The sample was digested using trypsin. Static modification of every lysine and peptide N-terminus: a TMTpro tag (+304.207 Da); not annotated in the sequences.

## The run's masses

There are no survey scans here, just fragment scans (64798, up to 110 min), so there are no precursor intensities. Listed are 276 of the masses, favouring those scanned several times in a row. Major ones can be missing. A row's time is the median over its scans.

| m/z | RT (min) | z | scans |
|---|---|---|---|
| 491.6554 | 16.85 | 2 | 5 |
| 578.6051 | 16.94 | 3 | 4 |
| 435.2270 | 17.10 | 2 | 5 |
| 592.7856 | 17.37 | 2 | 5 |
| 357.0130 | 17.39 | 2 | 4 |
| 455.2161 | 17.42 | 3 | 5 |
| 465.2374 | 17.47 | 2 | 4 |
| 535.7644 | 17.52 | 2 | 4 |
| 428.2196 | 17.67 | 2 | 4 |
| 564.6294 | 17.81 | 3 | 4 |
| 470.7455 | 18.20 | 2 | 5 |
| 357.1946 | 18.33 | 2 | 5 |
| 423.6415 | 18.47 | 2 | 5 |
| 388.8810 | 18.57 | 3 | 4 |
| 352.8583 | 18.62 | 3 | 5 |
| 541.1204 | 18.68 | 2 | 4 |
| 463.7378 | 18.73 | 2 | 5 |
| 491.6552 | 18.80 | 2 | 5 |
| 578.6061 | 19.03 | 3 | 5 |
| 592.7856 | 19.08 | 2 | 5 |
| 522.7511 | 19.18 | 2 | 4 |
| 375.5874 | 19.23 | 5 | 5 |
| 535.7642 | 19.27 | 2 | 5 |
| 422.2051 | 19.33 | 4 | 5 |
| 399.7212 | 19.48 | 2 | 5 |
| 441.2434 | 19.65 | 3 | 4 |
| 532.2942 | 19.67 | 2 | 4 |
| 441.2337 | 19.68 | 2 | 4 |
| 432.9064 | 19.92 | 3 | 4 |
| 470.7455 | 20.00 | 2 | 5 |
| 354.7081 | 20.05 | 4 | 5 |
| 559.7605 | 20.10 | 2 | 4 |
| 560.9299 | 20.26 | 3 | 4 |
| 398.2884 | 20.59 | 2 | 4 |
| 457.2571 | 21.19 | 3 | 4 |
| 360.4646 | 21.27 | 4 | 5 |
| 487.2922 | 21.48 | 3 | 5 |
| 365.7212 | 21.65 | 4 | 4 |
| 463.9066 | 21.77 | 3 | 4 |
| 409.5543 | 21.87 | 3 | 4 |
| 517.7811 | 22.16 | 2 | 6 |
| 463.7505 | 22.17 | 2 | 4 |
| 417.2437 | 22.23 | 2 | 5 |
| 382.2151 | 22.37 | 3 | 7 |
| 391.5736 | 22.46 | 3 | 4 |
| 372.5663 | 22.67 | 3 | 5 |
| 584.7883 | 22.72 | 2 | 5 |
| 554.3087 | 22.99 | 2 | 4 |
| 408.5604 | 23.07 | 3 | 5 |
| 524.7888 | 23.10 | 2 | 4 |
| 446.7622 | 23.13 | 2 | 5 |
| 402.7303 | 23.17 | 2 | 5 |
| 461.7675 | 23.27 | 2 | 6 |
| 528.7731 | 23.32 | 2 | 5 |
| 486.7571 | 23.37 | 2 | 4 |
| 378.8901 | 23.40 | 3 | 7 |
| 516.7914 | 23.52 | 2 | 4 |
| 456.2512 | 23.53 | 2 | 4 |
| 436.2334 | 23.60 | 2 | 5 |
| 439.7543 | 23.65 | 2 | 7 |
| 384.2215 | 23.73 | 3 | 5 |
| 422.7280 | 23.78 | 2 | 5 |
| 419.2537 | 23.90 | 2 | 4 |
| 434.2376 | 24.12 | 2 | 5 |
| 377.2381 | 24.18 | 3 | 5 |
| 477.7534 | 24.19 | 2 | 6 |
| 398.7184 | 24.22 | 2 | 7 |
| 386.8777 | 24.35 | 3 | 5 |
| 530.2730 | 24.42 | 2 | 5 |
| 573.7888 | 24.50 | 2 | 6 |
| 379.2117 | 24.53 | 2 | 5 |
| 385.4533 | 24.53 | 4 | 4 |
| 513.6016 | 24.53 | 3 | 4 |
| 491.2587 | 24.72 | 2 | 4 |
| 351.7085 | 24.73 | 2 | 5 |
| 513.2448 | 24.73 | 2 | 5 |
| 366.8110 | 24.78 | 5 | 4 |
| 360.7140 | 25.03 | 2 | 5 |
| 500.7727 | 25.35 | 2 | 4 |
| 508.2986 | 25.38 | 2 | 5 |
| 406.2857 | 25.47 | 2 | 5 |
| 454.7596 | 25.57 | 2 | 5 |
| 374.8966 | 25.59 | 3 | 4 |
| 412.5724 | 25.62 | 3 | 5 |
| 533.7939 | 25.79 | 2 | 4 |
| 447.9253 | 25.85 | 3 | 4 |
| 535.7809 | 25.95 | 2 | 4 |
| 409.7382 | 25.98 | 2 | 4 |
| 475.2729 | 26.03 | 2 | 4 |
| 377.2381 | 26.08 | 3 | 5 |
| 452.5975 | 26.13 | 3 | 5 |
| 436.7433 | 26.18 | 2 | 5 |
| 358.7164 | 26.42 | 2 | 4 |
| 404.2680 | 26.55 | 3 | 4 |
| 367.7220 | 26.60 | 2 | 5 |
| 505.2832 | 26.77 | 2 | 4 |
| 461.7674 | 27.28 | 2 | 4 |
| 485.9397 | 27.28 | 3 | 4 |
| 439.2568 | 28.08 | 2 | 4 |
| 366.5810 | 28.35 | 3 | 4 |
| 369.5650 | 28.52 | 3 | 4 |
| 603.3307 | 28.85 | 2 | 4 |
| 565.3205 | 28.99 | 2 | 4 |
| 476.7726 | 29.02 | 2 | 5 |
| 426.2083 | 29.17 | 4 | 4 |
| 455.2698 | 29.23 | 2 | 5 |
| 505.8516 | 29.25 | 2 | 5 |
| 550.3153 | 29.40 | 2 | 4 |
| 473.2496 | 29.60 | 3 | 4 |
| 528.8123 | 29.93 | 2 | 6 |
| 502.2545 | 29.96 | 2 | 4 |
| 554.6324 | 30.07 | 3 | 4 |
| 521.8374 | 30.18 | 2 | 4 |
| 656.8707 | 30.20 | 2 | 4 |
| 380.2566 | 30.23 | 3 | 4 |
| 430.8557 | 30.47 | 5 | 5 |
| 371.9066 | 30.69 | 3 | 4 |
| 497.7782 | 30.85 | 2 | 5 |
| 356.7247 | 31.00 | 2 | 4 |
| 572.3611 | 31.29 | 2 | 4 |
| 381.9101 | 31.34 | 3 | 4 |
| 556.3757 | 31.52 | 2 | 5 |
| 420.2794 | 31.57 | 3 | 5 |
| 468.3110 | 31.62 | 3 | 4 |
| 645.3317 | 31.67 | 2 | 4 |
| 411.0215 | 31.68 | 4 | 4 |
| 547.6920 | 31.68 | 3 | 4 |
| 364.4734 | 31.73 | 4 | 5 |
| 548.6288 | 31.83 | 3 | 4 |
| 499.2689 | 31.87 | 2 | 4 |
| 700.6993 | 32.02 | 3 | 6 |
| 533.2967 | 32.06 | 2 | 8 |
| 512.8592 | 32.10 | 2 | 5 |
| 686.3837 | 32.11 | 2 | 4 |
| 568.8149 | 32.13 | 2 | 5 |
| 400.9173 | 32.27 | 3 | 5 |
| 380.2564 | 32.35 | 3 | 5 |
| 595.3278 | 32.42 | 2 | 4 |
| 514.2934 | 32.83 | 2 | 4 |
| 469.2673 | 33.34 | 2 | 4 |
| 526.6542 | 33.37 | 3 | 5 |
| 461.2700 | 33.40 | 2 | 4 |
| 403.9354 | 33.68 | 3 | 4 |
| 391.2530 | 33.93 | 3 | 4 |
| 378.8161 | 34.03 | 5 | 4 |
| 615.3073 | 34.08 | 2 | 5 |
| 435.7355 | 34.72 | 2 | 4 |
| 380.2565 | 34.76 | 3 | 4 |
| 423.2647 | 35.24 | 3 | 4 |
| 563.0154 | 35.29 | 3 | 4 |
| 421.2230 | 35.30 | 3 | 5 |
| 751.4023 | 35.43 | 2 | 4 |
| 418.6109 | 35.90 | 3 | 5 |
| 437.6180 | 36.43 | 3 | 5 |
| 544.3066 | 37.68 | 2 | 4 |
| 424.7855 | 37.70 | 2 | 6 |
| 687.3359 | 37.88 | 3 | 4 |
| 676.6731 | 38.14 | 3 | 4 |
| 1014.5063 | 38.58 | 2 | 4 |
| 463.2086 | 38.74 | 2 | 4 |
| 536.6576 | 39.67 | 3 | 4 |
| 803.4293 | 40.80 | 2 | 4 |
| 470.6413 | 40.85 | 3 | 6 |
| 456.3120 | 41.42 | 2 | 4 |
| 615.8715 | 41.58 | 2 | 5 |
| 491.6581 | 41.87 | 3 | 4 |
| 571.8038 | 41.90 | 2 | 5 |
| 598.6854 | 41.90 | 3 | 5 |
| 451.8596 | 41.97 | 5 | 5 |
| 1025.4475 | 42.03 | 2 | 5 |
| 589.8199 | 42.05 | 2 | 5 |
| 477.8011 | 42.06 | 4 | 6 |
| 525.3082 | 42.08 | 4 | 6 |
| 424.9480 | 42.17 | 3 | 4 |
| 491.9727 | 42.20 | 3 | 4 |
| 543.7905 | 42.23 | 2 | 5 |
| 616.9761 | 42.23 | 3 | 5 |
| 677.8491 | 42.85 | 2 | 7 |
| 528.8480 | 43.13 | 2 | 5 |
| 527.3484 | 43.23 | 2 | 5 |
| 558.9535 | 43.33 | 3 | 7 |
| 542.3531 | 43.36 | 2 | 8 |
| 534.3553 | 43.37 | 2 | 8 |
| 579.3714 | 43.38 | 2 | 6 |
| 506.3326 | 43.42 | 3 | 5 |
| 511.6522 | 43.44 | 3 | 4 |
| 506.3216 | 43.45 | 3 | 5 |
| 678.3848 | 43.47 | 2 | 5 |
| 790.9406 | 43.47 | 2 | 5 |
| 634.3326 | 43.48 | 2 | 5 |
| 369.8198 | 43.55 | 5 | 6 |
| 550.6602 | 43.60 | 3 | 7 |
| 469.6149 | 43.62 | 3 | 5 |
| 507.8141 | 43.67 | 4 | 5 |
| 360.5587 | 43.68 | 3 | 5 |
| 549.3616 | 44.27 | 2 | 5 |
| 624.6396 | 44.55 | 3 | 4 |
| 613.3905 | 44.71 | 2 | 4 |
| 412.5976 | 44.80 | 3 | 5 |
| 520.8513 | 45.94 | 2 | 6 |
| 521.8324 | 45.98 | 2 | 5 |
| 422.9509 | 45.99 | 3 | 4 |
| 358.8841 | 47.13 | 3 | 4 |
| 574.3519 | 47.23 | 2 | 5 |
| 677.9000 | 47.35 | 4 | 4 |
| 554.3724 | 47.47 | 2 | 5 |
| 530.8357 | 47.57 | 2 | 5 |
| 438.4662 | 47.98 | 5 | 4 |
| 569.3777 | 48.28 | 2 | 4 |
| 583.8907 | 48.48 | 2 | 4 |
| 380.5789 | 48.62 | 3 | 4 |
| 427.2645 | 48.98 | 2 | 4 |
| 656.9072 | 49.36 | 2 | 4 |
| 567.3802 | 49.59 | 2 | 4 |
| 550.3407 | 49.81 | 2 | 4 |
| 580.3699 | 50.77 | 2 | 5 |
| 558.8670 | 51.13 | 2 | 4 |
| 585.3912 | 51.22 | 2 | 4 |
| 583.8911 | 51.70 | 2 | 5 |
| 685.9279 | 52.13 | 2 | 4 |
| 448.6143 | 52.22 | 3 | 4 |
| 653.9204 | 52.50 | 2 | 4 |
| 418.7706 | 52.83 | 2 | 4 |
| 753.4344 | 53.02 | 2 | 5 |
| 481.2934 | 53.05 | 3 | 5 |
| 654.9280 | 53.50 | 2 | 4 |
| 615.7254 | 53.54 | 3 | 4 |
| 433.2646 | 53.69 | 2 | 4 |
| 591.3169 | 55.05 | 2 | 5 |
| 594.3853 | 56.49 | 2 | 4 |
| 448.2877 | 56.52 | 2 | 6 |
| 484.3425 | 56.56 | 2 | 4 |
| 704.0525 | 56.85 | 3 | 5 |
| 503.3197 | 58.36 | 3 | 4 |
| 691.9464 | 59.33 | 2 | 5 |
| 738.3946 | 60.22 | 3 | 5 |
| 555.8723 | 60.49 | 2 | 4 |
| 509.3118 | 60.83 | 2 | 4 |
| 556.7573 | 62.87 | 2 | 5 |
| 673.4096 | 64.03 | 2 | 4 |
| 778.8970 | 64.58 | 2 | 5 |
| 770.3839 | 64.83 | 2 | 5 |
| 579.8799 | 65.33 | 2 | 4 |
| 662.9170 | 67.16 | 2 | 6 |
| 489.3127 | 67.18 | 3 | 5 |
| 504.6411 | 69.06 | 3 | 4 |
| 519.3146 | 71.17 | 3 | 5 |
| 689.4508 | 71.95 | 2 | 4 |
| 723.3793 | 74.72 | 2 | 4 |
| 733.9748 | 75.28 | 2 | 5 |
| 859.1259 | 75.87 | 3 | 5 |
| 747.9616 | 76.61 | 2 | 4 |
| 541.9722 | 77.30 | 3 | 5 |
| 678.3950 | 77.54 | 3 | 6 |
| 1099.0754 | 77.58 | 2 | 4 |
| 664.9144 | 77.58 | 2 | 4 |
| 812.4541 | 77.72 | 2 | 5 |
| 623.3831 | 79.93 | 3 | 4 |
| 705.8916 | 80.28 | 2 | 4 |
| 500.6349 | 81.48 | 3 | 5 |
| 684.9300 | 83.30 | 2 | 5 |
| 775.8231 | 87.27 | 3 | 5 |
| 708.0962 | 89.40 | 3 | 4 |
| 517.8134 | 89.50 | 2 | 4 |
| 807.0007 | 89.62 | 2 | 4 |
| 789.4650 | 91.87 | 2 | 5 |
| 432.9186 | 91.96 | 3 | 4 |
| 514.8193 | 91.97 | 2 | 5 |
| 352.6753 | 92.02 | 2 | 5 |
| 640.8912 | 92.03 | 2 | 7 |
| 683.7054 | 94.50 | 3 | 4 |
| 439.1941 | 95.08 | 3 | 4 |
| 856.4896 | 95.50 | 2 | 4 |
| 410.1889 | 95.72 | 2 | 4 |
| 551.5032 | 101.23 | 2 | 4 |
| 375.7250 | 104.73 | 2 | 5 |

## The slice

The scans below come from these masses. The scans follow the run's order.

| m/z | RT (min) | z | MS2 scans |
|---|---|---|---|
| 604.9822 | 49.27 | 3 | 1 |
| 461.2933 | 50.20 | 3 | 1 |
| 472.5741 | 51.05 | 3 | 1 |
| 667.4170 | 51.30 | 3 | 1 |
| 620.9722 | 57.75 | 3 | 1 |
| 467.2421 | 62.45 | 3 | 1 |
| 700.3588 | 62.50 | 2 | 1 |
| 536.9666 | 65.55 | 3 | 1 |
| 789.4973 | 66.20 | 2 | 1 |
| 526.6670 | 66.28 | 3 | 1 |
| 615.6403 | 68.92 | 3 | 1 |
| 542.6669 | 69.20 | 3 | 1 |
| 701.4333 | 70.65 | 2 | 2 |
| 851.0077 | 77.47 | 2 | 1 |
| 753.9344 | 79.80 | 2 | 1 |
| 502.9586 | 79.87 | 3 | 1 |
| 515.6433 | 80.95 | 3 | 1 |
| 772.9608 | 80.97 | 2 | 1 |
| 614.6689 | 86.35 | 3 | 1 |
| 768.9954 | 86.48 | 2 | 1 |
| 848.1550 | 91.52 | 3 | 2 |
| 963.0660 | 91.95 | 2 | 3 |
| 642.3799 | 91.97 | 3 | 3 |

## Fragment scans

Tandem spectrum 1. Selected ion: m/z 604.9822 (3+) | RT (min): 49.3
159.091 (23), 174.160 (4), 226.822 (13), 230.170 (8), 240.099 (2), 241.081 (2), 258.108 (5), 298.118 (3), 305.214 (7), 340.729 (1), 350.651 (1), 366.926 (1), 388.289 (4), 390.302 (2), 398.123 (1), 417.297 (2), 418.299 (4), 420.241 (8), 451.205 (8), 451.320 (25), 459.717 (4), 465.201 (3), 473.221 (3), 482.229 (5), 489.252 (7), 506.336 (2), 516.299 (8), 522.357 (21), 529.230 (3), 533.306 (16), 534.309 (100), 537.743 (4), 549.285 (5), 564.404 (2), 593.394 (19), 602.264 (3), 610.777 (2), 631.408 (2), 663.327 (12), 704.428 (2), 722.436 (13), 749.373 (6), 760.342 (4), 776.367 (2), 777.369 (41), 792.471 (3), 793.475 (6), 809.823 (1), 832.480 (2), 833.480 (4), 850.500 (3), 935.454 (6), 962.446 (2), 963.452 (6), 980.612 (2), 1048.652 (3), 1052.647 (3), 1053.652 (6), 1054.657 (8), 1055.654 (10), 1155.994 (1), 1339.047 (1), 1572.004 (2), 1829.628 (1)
Likeliest peptide: DENNWQEAAK (99%)
Peak annotations:
777.369	b4
451.320	y1
159.091	imm W
522.357	y2
593.394	y3
722.436	y4
663.327	b3
420.241	b1
305.214	cleaved tag
935.454	a5
749.373	a4
963.452	b5
549.285	b2
760.342	b4-NH3
850.500	y5
704.428	y4-H2O
832.480	y5-H2O

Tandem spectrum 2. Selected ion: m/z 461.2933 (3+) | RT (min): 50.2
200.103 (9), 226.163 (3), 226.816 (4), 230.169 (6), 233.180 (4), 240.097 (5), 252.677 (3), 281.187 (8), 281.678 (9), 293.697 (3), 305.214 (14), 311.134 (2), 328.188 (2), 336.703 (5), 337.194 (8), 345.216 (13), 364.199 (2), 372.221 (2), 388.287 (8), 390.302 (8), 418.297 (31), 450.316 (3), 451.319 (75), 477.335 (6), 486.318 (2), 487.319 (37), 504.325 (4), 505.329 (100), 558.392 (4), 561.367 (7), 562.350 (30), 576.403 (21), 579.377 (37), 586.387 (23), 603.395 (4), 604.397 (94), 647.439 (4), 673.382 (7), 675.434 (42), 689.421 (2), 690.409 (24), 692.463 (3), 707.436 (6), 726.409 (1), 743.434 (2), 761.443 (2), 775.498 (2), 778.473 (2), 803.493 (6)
Likeliest peptide: LSVAQQK (98%)
Peak annotations:
505.329	b2
604.397	b3
451.319	y1
675.434	b4
487.319	b2-H2O
579.377	y2
418.297	b1
562.350	y2-NH3
690.409	y3-NH3
586.387	b3-H2O
576.403	a3
305.214	cleaved tag
200.103	int(AQ)
281.678	y2-NH3 2+
390.302	a1
561.367	y2-H2O
803.493	b5
707.436	y3
477.335	a2
647.439	a4
226.163	y1 2+
689.421	y3-H2O
761.443	y4-NH3
775.498	a5
778.473	y4

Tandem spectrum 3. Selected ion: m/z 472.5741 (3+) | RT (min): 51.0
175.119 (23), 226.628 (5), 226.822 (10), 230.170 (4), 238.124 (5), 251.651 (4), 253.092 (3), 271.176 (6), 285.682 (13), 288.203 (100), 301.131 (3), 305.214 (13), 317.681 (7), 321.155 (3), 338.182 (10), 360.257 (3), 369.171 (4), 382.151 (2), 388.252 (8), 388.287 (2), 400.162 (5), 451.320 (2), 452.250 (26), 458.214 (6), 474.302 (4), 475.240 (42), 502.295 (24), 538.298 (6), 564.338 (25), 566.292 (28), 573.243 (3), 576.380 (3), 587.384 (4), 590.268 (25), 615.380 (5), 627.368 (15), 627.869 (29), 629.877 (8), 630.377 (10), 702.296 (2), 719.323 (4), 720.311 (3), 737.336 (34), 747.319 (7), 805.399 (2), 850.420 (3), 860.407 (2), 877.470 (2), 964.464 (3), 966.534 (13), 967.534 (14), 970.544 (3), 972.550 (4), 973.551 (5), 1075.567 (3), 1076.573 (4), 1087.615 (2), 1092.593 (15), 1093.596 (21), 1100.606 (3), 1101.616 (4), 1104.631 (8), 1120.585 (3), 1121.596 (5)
Likeliest peptide: M(+15.99)NIFDHYR (99%)
Peak annotations:
475.240	y3
737.336	y5
566.292	b2
452.250	b1
590.268	y4
502.295	b2-CH4SO
175.119	y1
305.214	cleaved tag
338.182	y2
538.298	a2
458.214	y3-NH3
400.162	int(FDH)
238.124	y3 2+
615.380	b3-CH4SO
719.323	y5-H2O
369.171	y5 2+
573.243	y4-NH3
321.155	y2-NH3
720.311	y5-NH3
964.464	y7
850.420	y6
877.470	b5-CH4SO

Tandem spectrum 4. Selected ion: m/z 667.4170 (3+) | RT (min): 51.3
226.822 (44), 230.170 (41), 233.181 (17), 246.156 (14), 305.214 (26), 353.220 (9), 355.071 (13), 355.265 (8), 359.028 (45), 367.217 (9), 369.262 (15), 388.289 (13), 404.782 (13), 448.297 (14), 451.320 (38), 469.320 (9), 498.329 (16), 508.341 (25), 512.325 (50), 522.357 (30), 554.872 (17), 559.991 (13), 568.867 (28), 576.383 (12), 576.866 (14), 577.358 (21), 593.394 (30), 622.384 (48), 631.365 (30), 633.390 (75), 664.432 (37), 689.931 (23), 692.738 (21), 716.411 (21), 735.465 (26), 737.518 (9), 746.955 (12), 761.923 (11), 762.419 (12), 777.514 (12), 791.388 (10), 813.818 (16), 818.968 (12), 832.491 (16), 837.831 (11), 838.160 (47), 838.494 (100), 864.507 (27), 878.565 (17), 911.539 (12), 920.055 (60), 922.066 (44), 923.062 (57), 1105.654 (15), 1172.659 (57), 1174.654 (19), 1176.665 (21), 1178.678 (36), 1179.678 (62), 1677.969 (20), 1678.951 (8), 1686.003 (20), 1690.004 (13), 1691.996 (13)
Likeliest peptide: KASQIEINGK (99%)
Peak annotations:
633.390	b6 2+
512.325	b4 2+
622.384	y3
451.320	y1
568.867	b5 2+
864.507	y5
305.214	cleaved tag
735.465	y4
508.341	y2
689.931	b7 2+
878.565	b3-NH3
369.262	b1 2+
1105.654	y7
448.297	b3 2+
404.782	b2 2+
746.955	b8 2+
737.518	b1

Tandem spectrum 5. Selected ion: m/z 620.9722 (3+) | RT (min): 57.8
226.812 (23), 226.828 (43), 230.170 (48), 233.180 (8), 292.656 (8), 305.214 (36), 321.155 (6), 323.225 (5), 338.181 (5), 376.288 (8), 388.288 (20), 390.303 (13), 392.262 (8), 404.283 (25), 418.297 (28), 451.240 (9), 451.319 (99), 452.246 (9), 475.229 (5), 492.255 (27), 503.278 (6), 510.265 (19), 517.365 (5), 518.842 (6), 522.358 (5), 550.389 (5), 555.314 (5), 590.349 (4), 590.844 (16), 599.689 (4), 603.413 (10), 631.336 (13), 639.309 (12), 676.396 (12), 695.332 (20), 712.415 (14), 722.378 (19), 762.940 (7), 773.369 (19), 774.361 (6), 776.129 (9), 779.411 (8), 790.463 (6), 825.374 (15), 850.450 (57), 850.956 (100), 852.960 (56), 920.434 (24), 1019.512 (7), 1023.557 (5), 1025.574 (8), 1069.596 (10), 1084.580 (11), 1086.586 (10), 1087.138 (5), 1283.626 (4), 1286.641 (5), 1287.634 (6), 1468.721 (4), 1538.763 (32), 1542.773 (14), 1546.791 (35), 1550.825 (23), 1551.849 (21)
Likeliest peptide: M(+15.99)DQFVFGSHPYGR (90%)
Peak annotations:
305.214	cleaved tag
492.255	y4
920.434	y8
695.332	b3
773.369	y7
510.265	y9 2+
825.374	b4-NH3
631.336	b3-CH4SO
639.309	y11-NH3 2+
452.246	b1
1019.512	y9
503.278	b2-CH4SO
475.229	y4-NH3

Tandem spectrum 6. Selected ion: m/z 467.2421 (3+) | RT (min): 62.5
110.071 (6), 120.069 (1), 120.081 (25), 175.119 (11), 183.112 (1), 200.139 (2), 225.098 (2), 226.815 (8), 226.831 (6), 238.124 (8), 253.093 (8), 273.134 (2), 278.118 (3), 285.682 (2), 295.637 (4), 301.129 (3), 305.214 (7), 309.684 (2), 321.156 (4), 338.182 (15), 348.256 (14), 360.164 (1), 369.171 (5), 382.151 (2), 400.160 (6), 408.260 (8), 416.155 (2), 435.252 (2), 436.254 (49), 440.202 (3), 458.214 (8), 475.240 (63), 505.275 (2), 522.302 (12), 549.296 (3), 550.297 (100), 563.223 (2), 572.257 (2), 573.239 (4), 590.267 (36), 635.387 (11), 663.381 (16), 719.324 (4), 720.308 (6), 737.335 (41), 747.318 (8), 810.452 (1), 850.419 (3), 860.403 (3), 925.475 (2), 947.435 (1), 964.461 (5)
Relative to scan 3, the neutral mass is about 16.00 Da lighter. Shared peaks include scan 3's y2, y3, y3 2+, y4, y5, y5 2+, y6 and y7. Moved by the same mass: scan 3's b1 to 436.254, b2 to 550.297.
Likeliest peptide: MNIFDHYR (99%)
Peak annotations:
550.297	b2
475.240	y3
436.254	b1
737.335	y5
590.267	y4
120.081	imm F
663.381	b3
338.182	y2
522.302	a2
635.387	a3
175.119	y1
408.260	a1
238.124	y3 2+
458.214	y3-NH3
253.093	int(DH)
305.214	cleaved tag
110.071	imm H
400.160	int(FDH)
720.308	y5-NH3
964.461	y7
369.171	y5 2+
573.239	y4-NH3
719.324	y5-H2O
321.156	y2-NH3
295.637	y4 2+
301.129	int(HY)
850.419	y6
273.134	int(HY-CO)
572.257	y4-H2O
416.155	int(DHY)
925.475	b5
225.098	int(DH-CO)
563.223	int(FDHY)
360.164	y5-H2O 2+
810.452	b4
947.435	y7-NH3

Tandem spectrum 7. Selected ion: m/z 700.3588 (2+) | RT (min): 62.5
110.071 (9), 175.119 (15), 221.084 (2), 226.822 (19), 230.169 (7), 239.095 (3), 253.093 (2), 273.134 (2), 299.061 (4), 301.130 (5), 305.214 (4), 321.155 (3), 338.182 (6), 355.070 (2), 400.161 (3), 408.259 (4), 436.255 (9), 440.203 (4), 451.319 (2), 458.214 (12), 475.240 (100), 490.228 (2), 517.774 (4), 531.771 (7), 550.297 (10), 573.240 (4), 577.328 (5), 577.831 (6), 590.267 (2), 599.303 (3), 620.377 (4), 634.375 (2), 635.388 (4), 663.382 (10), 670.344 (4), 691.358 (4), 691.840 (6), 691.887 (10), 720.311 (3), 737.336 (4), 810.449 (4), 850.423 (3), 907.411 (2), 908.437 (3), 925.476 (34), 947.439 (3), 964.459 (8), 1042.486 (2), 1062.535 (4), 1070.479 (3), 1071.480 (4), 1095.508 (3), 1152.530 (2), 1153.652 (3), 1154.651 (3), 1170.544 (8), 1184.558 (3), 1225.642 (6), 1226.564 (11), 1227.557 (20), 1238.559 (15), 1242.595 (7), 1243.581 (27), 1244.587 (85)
The same neutral mass as scan 6, in a different charge state and at about the same time. The peaks in common include that scan's b5, y1, y2, y3, y4, y5, y6 and y7.
Likeliest peptide: MNIFDHYR (99%)
Peak annotations:
475.240	y3
925.476	b5
175.119	y1
458.214	y3-NH3
663.382	b3
550.297	b2
110.071	imm H
436.255	b1
964.459	y7
531.771	b6 2+
338.182	y2
691.840	p-NH3 2+
301.130	int(HY)
408.259	a1
573.240	y4-NH3
635.388	a3
810.449	b4
305.214	cleaved tag
691.358	p-H2O 2+
1062.535	b6
737.336	y5
321.155	y2-NH3
850.423	y6
947.439	y7-NH3
720.311	y5-NH3
400.161	int(FDH)
590.267	y4
253.093	int(DH)
273.134	int(HY-CO)
490.228	int(NIFD)

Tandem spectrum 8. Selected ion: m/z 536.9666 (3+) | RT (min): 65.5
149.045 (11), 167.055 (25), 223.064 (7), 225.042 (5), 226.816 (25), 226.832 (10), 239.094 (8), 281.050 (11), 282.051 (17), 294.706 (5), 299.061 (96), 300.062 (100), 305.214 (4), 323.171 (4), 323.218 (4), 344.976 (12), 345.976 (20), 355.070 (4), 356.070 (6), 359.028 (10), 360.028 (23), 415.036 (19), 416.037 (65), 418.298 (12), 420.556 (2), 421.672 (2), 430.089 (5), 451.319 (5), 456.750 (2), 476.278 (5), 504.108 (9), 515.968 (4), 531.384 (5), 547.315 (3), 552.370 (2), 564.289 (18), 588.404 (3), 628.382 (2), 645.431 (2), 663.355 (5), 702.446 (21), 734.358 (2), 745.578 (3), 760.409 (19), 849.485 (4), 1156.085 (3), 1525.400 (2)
Likeliest peptide: IIGGGM(+15.99)PVGAFGGR (90%)
Peak annotations:
702.446	b5
760.409	y8
564.289	y6
418.298	b1
531.384	b2
663.355	y7
305.214	cleaved tag
849.485	b6
588.404	b3
645.431	b4

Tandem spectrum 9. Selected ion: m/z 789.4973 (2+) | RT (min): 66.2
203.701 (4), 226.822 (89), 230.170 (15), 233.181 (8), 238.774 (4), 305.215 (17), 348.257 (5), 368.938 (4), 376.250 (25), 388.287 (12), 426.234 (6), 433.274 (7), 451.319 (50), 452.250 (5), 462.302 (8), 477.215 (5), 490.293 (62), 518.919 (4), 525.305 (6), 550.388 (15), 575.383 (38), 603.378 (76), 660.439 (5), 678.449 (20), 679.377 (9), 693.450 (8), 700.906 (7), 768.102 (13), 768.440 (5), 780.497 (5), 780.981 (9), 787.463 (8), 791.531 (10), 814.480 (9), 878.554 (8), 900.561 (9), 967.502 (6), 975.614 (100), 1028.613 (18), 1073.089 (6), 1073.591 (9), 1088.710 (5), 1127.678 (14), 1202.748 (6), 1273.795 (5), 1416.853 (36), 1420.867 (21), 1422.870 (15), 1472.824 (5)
Likeliest peptide: ANIPSLQVK (99%)
Peak annotations:
975.614	y6
603.378	b3
490.293	b2
451.319	y1
575.383	a3
376.250	b1
678.449	y3
1028.613	b7
305.215	cleaved tag
550.388	y2
1127.678	b8
791.531	y4
780.981	p-NH3 2+
462.302	a2
878.554	y5
787.463	b5
426.234	int(PSLQ)
1202.748	y8
525.305	int(PSLQV)
780.497	p-H2O 2+
660.439	y3-H2O
348.257	a1
1088.710	y7

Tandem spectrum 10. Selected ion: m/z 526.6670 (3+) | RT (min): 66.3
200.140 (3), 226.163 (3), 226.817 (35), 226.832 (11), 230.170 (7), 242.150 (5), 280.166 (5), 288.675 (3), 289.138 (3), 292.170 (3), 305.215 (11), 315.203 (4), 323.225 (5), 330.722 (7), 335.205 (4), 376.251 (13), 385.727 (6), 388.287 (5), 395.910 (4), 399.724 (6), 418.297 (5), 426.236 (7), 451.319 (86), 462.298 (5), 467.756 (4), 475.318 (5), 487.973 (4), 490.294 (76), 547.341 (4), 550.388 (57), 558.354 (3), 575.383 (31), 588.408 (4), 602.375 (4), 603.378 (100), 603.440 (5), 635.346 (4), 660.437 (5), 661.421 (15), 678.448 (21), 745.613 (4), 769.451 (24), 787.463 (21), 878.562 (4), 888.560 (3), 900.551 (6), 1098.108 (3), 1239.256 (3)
Same neutral mass as scan 9, at another charge and at about the same time. Shared peaks include scan 9's b1, b2, b3, b5, y1, y2, y3 and y5.
Likeliest peptide: ANIPSLQVK (99%)
Peak annotations:
603.378	b3
451.319	y1
490.294	b2
550.388	y2
575.383	a3
769.451	b5-H2O
678.448	y3
787.463	b5
661.421	y3-NH3
376.251	b1
305.215	cleaved tag
426.236	int(PSLQ)
900.551	b6
660.437	y3-H2O
242.150	int(LQ)
462.298	a2
878.562	y5
226.163	y1 2+

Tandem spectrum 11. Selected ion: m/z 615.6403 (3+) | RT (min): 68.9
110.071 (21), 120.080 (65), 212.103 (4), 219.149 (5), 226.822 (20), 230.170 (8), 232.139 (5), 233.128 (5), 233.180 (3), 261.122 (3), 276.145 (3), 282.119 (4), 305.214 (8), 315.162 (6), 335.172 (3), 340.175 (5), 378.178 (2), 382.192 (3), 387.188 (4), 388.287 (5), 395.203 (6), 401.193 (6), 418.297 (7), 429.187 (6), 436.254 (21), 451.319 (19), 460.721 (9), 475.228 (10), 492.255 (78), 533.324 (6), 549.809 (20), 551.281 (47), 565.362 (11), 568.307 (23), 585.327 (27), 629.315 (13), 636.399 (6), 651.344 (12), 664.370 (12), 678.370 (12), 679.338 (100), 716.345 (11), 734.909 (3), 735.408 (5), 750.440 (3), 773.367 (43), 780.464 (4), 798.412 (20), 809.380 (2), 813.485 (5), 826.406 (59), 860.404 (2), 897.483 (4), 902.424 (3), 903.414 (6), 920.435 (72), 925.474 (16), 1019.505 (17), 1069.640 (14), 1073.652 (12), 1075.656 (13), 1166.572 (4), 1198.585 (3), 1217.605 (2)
Against scan 5, the neutral mass is about 16.00 Da lighter. Recurring here: scan 5's y4, y7, y8 and y9. Moved by the same mass: scan 5's b1 to 436.254, b3 to 679.338.
Likeliest peptide: MDQFVFGSHPYGR (99%)
Peak annotations:
679.338	b3
492.255	y4
920.435	y8
120.080	imm F
826.406	b4
551.281	b2
773.367	y7
110.071	imm H
436.254	b1
798.412	a4
1019.505	y9
925.474	b5
629.315	y5
651.344	a3
716.345	y6
475.228	y4-NH3
460.721	y8 2+
305.214	cleaved tag
903.414	y8-NH3
315.162	y5 2+
395.203	y3
429.187	int(FGSH)
233.128	int(PY-CO)
232.139	y2
1166.572	y10
387.188	y7 2+
282.119	int(GSH)
897.483	a5
261.122	int(PY)
902.424	y8-H2O
1198.585	b8-H2O
809.380	b4-NH3
378.178	y3-NH3

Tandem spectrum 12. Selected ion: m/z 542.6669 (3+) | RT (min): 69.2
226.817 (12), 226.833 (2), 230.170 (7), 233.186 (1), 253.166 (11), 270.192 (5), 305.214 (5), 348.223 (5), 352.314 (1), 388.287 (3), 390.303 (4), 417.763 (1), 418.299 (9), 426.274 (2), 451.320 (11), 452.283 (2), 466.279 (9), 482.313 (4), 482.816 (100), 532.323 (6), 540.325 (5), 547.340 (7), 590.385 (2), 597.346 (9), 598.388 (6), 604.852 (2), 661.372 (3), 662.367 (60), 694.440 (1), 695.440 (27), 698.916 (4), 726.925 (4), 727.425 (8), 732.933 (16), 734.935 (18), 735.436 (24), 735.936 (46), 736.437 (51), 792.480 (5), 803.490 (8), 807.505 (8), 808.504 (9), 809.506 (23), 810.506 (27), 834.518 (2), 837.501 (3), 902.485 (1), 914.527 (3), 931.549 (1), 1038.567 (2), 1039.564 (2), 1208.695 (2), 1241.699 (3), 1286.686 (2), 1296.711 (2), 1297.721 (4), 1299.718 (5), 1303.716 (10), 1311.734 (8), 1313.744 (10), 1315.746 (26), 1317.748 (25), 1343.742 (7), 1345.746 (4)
Likeliest peptide: IEDLRPFK (99%)
Peak annotations:
482.816	y5 2+
662.367	b3
695.440	y3
451.320	y1
418.299	b1
466.279	b5 2+
547.340	b2
598.388	y2
305.214	cleaved tag
540.325	y6 2+
348.223	y3 2+
390.303	a1
914.527	b5-NH3
834.518	y4-NH3
604.852	y7 2+
426.274	y4 2+
1208.695	y7
931.549	b5
417.763	y4-NH3 2+

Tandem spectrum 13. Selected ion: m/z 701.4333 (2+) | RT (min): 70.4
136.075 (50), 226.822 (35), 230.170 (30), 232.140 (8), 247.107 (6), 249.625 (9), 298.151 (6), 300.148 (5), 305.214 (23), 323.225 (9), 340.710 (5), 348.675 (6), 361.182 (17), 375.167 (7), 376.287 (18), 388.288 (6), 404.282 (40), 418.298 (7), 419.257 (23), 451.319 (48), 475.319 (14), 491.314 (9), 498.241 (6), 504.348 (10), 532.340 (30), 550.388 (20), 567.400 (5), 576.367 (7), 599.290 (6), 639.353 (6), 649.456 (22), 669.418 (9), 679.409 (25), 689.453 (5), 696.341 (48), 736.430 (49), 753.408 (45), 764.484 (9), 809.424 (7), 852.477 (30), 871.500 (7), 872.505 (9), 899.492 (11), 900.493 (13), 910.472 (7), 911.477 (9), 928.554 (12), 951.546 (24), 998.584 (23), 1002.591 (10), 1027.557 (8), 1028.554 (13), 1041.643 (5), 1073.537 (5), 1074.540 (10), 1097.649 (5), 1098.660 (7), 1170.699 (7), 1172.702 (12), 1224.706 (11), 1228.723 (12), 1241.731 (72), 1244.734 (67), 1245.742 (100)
Likeliest peptide: VSFDVVK (99%)
Peak annotations:
451.319	y1
753.408	b4
404.282	b1
852.477	b5
951.546	b6
305.214	cleaved tag
998.584	y6
649.456	y3
550.388	y2
376.287	a1
764.484	y4
491.314	b2

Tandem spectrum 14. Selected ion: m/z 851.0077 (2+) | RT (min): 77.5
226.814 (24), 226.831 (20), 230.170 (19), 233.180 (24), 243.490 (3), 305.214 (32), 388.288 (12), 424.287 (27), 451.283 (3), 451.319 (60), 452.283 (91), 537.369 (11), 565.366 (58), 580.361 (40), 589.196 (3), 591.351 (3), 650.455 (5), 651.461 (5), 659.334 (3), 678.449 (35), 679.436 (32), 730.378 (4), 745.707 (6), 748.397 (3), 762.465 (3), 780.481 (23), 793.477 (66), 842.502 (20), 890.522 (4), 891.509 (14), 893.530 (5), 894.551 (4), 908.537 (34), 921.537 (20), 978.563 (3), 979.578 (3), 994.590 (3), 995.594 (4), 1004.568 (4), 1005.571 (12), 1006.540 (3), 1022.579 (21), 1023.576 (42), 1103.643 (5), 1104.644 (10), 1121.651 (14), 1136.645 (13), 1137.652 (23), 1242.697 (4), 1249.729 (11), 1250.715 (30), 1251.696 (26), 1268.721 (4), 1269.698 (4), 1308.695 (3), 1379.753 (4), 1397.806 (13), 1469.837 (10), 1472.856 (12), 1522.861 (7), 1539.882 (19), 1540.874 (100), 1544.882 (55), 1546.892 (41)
Likeliest peptide: FLLDQTVEK (99%)
Peak annotations:
452.283	b1
793.477	b4
451.319	y1
565.366	b2
580.361	y2
678.449	b3
908.537	y5
305.214	cleaved tag
679.436	y3
424.287	a1
780.481	y4
1022.579	b6
842.502	p-NH3 2+
921.537	b5
891.509	y5-NH3
1121.651	b7
1136.645	y7
537.369	a2
1249.729	y8
1103.643	b7-H2O
650.455	a3
890.522	y5-H2O
1004.568	b6-H2O
762.465	y4-H2O
1006.540	y6-NH3
994.590	a6

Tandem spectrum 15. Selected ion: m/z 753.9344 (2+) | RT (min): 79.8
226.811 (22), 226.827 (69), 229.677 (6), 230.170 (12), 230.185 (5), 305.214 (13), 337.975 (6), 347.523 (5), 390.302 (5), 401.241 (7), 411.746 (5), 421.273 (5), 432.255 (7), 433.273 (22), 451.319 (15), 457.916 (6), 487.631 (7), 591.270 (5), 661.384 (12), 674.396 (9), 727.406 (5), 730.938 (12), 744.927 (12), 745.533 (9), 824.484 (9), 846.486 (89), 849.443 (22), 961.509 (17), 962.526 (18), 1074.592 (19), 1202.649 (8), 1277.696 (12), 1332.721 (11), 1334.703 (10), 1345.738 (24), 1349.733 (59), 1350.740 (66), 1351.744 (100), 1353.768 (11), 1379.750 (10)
Likeliest peptide: QIDGMLLLGSR (99%)
Peak annotations:
846.486	y8
849.443	b5
433.273	b1
1074.592	y10
962.526	b6
961.509	y9
305.214	cleaved tag
661.384	b3
744.927	p-H2O 2+
432.255	y4

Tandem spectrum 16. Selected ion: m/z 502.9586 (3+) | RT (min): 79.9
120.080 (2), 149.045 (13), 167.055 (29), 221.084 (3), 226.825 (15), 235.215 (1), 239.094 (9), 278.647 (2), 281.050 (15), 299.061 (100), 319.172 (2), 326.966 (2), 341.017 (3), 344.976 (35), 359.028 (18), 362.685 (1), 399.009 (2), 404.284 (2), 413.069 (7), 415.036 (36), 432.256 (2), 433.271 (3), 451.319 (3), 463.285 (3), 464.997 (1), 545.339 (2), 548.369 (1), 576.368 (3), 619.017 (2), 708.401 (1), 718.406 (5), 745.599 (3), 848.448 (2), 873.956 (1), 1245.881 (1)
Likeliest peptide: QIDGMLLLGSR (90%)
Peak annotations:
718.406	b4
433.271	b1
545.339	y5
319.172	y3
432.256	y4

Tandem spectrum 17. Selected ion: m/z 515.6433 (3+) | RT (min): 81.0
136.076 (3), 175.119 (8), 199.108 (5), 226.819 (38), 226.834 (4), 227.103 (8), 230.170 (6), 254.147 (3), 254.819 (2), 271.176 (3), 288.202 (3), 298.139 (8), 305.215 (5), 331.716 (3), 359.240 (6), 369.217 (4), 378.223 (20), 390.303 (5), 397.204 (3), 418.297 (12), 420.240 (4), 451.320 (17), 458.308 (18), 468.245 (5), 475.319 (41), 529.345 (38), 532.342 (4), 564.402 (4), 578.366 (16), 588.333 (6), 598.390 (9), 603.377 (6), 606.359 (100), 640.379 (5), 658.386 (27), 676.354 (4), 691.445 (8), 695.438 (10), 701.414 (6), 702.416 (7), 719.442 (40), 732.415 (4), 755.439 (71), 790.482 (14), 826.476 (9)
Likeliest peptide: IGMIAPEAVALR (99%)
Peak annotations:
606.359	b3
755.439	y7
475.319	b2
719.442	b4
529.345	y5
658.386	y6
378.223	y7 2+
458.308	y4
578.366	a3
790.482	b5
418.297	b1
826.476	y8
227.103	int(PE)
691.445	a4
175.119	y1
298.139	int(APE)
359.240	y3
199.108	int(PE-CO)
305.215	cleaved tag
640.379	y6-H2O
468.245	int(PEAVA)
390.303	a1
369.217	y7-H2O 2+
288.202	y2
271.176	y2-NH3
397.204	int(PEAV)

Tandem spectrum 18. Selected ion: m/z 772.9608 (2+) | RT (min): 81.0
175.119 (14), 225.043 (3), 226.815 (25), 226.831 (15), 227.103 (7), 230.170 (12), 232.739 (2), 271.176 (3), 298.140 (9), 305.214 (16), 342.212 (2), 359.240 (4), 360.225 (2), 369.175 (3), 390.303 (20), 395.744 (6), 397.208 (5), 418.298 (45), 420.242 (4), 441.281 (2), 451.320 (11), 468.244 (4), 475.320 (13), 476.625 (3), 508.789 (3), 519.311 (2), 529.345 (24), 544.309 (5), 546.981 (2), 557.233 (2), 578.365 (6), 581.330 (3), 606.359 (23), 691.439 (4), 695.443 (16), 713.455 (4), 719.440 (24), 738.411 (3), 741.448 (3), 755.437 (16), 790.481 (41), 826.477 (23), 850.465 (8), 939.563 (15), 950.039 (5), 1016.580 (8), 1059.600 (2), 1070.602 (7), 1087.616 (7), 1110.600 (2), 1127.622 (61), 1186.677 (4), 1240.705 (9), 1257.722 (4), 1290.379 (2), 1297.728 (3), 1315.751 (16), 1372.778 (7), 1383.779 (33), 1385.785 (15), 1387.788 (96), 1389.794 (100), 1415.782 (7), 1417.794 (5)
Same neutral mass as scan 17, at another charge and at about the same time. The peaks in common include scan 17's b3, b4, b5, y1, y3, y5, y7 and y8.
Likeliest peptide: IGMIAPEAVALR (99%)
Peak annotations:
1127.622	y11
418.298	b1
790.481	b5
719.440	b4
529.345	y5
826.477	y8
606.359	b3
390.303	a1
755.437	y7
305.214	cleaved tag
939.563	y9
175.119	y1
475.320	b2
298.140	int(APE)
1016.580	b7
227.103	int(PE)
1070.602	y10
1087.616	b8
578.365	a3
397.208	int(PEAV)
1186.677	b9
1257.722	b10
468.244	int(PEAVA)
359.240	y3
369.175	int(APEA)
738.411	y7-NH3
581.330	int(PEAVAL)
271.176	y2-NH3
342.212	y3-NH3
441.281	y4-NH3
1110.600	y11-NH3

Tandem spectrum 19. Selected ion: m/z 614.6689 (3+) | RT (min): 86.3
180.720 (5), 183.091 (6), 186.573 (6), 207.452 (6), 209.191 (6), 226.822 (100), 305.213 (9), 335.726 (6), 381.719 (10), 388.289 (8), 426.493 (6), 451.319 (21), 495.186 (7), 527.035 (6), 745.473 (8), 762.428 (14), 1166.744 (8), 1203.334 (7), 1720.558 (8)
Likeliest peptide: not identified

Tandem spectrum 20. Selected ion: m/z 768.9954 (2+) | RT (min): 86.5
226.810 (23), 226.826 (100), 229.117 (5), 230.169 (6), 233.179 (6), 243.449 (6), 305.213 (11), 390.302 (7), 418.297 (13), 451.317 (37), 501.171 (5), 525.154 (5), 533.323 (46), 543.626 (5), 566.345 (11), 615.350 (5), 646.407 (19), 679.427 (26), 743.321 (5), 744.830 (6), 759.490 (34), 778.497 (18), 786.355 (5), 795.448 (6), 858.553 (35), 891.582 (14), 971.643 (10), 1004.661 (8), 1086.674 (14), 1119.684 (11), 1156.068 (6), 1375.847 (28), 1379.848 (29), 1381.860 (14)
Likeliest peptide: IDILVLDK (99%)
Peak annotations:
533.323	b2
451.317	y1
858.553	b5
759.490	b4
679.427	y3
646.407	b3
778.497	y4
891.582	y5
1086.674	b7
418.297	b1
1119.684	y7
566.345	y2
305.213	cleaved tag
971.643	b6
1004.661	y6
390.302	a1
229.117	int(DI)

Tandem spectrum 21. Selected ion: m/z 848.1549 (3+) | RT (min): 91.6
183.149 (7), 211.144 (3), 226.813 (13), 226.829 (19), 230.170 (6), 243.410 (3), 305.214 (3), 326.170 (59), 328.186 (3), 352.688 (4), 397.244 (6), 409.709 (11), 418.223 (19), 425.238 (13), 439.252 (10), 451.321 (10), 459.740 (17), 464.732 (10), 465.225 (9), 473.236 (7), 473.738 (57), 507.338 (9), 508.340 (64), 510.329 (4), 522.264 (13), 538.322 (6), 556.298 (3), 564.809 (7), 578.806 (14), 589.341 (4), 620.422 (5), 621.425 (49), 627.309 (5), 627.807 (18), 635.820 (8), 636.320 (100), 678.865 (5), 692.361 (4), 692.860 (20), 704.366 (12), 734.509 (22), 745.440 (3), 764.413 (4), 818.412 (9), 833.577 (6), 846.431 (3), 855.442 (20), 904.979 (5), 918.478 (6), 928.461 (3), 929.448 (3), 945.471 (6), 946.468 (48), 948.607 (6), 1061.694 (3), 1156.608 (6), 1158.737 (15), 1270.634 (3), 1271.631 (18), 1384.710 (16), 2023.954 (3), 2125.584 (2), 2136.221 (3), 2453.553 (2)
Likeliest peptide: HFDNQPIDLPLDVLLGK (99%)
Peak annotations:
636.320	b8 2+
508.340	y2
326.170	int(PID)
473.738	b5 2+
621.425	y3
946.468	b5
734.509	y4
692.860	b9 2+
855.442	b12 2+
627.807	b8-NH3 2+
1271.631	b8
1384.710	b9
1158.737	y8
578.806	b7 2+
425.238	int(PLDV)
522.264	b6 2+
704.366	b3
409.709	b4 2+
451.321	y1
439.252	int(PIDL)
464.732	b5-H2O 2+
818.412	b4
465.225	b5-NH3 2+
183.149	int(PI-CO)
538.322	int(PLDVL)
918.478	a5
1156.608	b7
833.577	y5
948.607	y6
627.309	b8-H2O 2+
904.979	b13 2+
589.341	b2
352.688	b3 2+
928.461	b5-H2O
1061.694	y7
929.448	b5-NH3
328.186	int(LDV)
211.144	int(PI)
846.431	b12-H2O 2+
305.214	cleaved tag

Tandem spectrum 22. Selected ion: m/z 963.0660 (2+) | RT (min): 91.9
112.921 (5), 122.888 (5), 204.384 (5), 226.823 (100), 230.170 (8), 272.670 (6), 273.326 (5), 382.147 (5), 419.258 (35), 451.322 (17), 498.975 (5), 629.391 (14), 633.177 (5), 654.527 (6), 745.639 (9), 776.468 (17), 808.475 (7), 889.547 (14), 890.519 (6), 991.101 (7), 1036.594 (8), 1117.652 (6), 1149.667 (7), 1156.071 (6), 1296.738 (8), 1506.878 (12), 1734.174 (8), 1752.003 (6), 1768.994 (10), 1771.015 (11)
Likeliest peptide: NPLFLLDEIDK (99%)
Peak annotations:
419.258	b1
451.322	y1
776.468	b4
629.391	b3
889.547	b5
1506.878	y10
1296.738	y8
1036.594	y6
808.475	y4
1149.667	y7
1117.652	b7

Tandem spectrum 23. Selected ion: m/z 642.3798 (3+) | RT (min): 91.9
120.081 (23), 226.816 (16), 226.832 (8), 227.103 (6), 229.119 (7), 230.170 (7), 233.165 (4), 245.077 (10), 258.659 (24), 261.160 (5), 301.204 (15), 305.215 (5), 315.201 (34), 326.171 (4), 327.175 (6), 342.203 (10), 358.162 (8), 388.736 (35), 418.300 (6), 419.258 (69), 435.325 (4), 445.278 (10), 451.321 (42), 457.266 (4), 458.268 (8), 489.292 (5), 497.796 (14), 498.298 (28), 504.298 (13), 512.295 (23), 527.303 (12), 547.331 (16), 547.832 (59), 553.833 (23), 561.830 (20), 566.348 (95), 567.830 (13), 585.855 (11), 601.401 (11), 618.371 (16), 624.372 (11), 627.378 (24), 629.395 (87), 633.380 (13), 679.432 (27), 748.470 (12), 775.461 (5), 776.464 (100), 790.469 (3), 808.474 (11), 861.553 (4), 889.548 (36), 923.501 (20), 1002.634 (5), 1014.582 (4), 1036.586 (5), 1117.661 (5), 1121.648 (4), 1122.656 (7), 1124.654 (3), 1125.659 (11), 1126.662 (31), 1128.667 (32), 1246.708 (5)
Same neutral mass as scan 22, in a different charge state and at about the same time. Recurring here: scan 22's b1, b3, b4, b5, b7, y1, y4 and y6.
Likeliest peptide: NPLFLLDEIDK (99%)
Peak annotations:
776.464	b4
566.348	y2
629.395	b3
419.258	b1
451.321	y1
889.548	b5
498.298	b2-H2O
679.432	y3
120.081	imm F
923.501	y5
748.470	a4
601.401	a3
808.474	y4
245.077	int(DE)
342.203	int(LLD)
358.162	int(LDE)
229.119	int(LD)
305.215	cleaved tag
1036.586	y6
1002.634	b6
261.160	int(LF)
1117.661	b7
1246.708	b8
861.553	a5
233.165	int(LF-CO)
790.469	y4-H2O

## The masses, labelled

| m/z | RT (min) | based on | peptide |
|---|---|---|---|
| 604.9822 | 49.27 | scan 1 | DENNWQEAAK |
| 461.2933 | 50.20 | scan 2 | LSVAQQK |
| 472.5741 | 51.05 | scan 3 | M(+15.99)NIFDHYR |
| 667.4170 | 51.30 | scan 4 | KASQIEINGK |
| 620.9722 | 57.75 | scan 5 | M(+15.99)DQFVFGSHPYGR |
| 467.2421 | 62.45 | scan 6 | MNIFDHYR |
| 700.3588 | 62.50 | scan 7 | MNIFDHYR |
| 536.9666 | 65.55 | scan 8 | IIGGGM(+15.99)PVGAFGGR |
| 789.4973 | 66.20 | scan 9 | ANIPSLQVK |
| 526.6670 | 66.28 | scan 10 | ANIPSLQVK |
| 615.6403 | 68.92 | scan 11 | MDQFVFGSHPYGR |
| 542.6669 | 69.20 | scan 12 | IEDLRPFK |
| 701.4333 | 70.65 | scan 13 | VSFDVVK |
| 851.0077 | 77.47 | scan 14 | FLLDQTVEK |
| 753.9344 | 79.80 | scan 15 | QIDGMLLLGSR |
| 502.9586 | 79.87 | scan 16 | QIDGMLLLGSR |
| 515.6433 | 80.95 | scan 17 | IGMIAPEAVALR |
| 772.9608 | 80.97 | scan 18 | IGMIAPEAVALR |
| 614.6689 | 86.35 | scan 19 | unlabelled |
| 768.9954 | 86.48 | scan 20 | IDILVLDK |
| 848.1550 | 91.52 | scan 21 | HFDNQPIDLPLDVLLGK |
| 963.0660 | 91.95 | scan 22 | NPLFLLDEIDK |
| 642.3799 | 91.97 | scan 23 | NPLFLLDEIDK |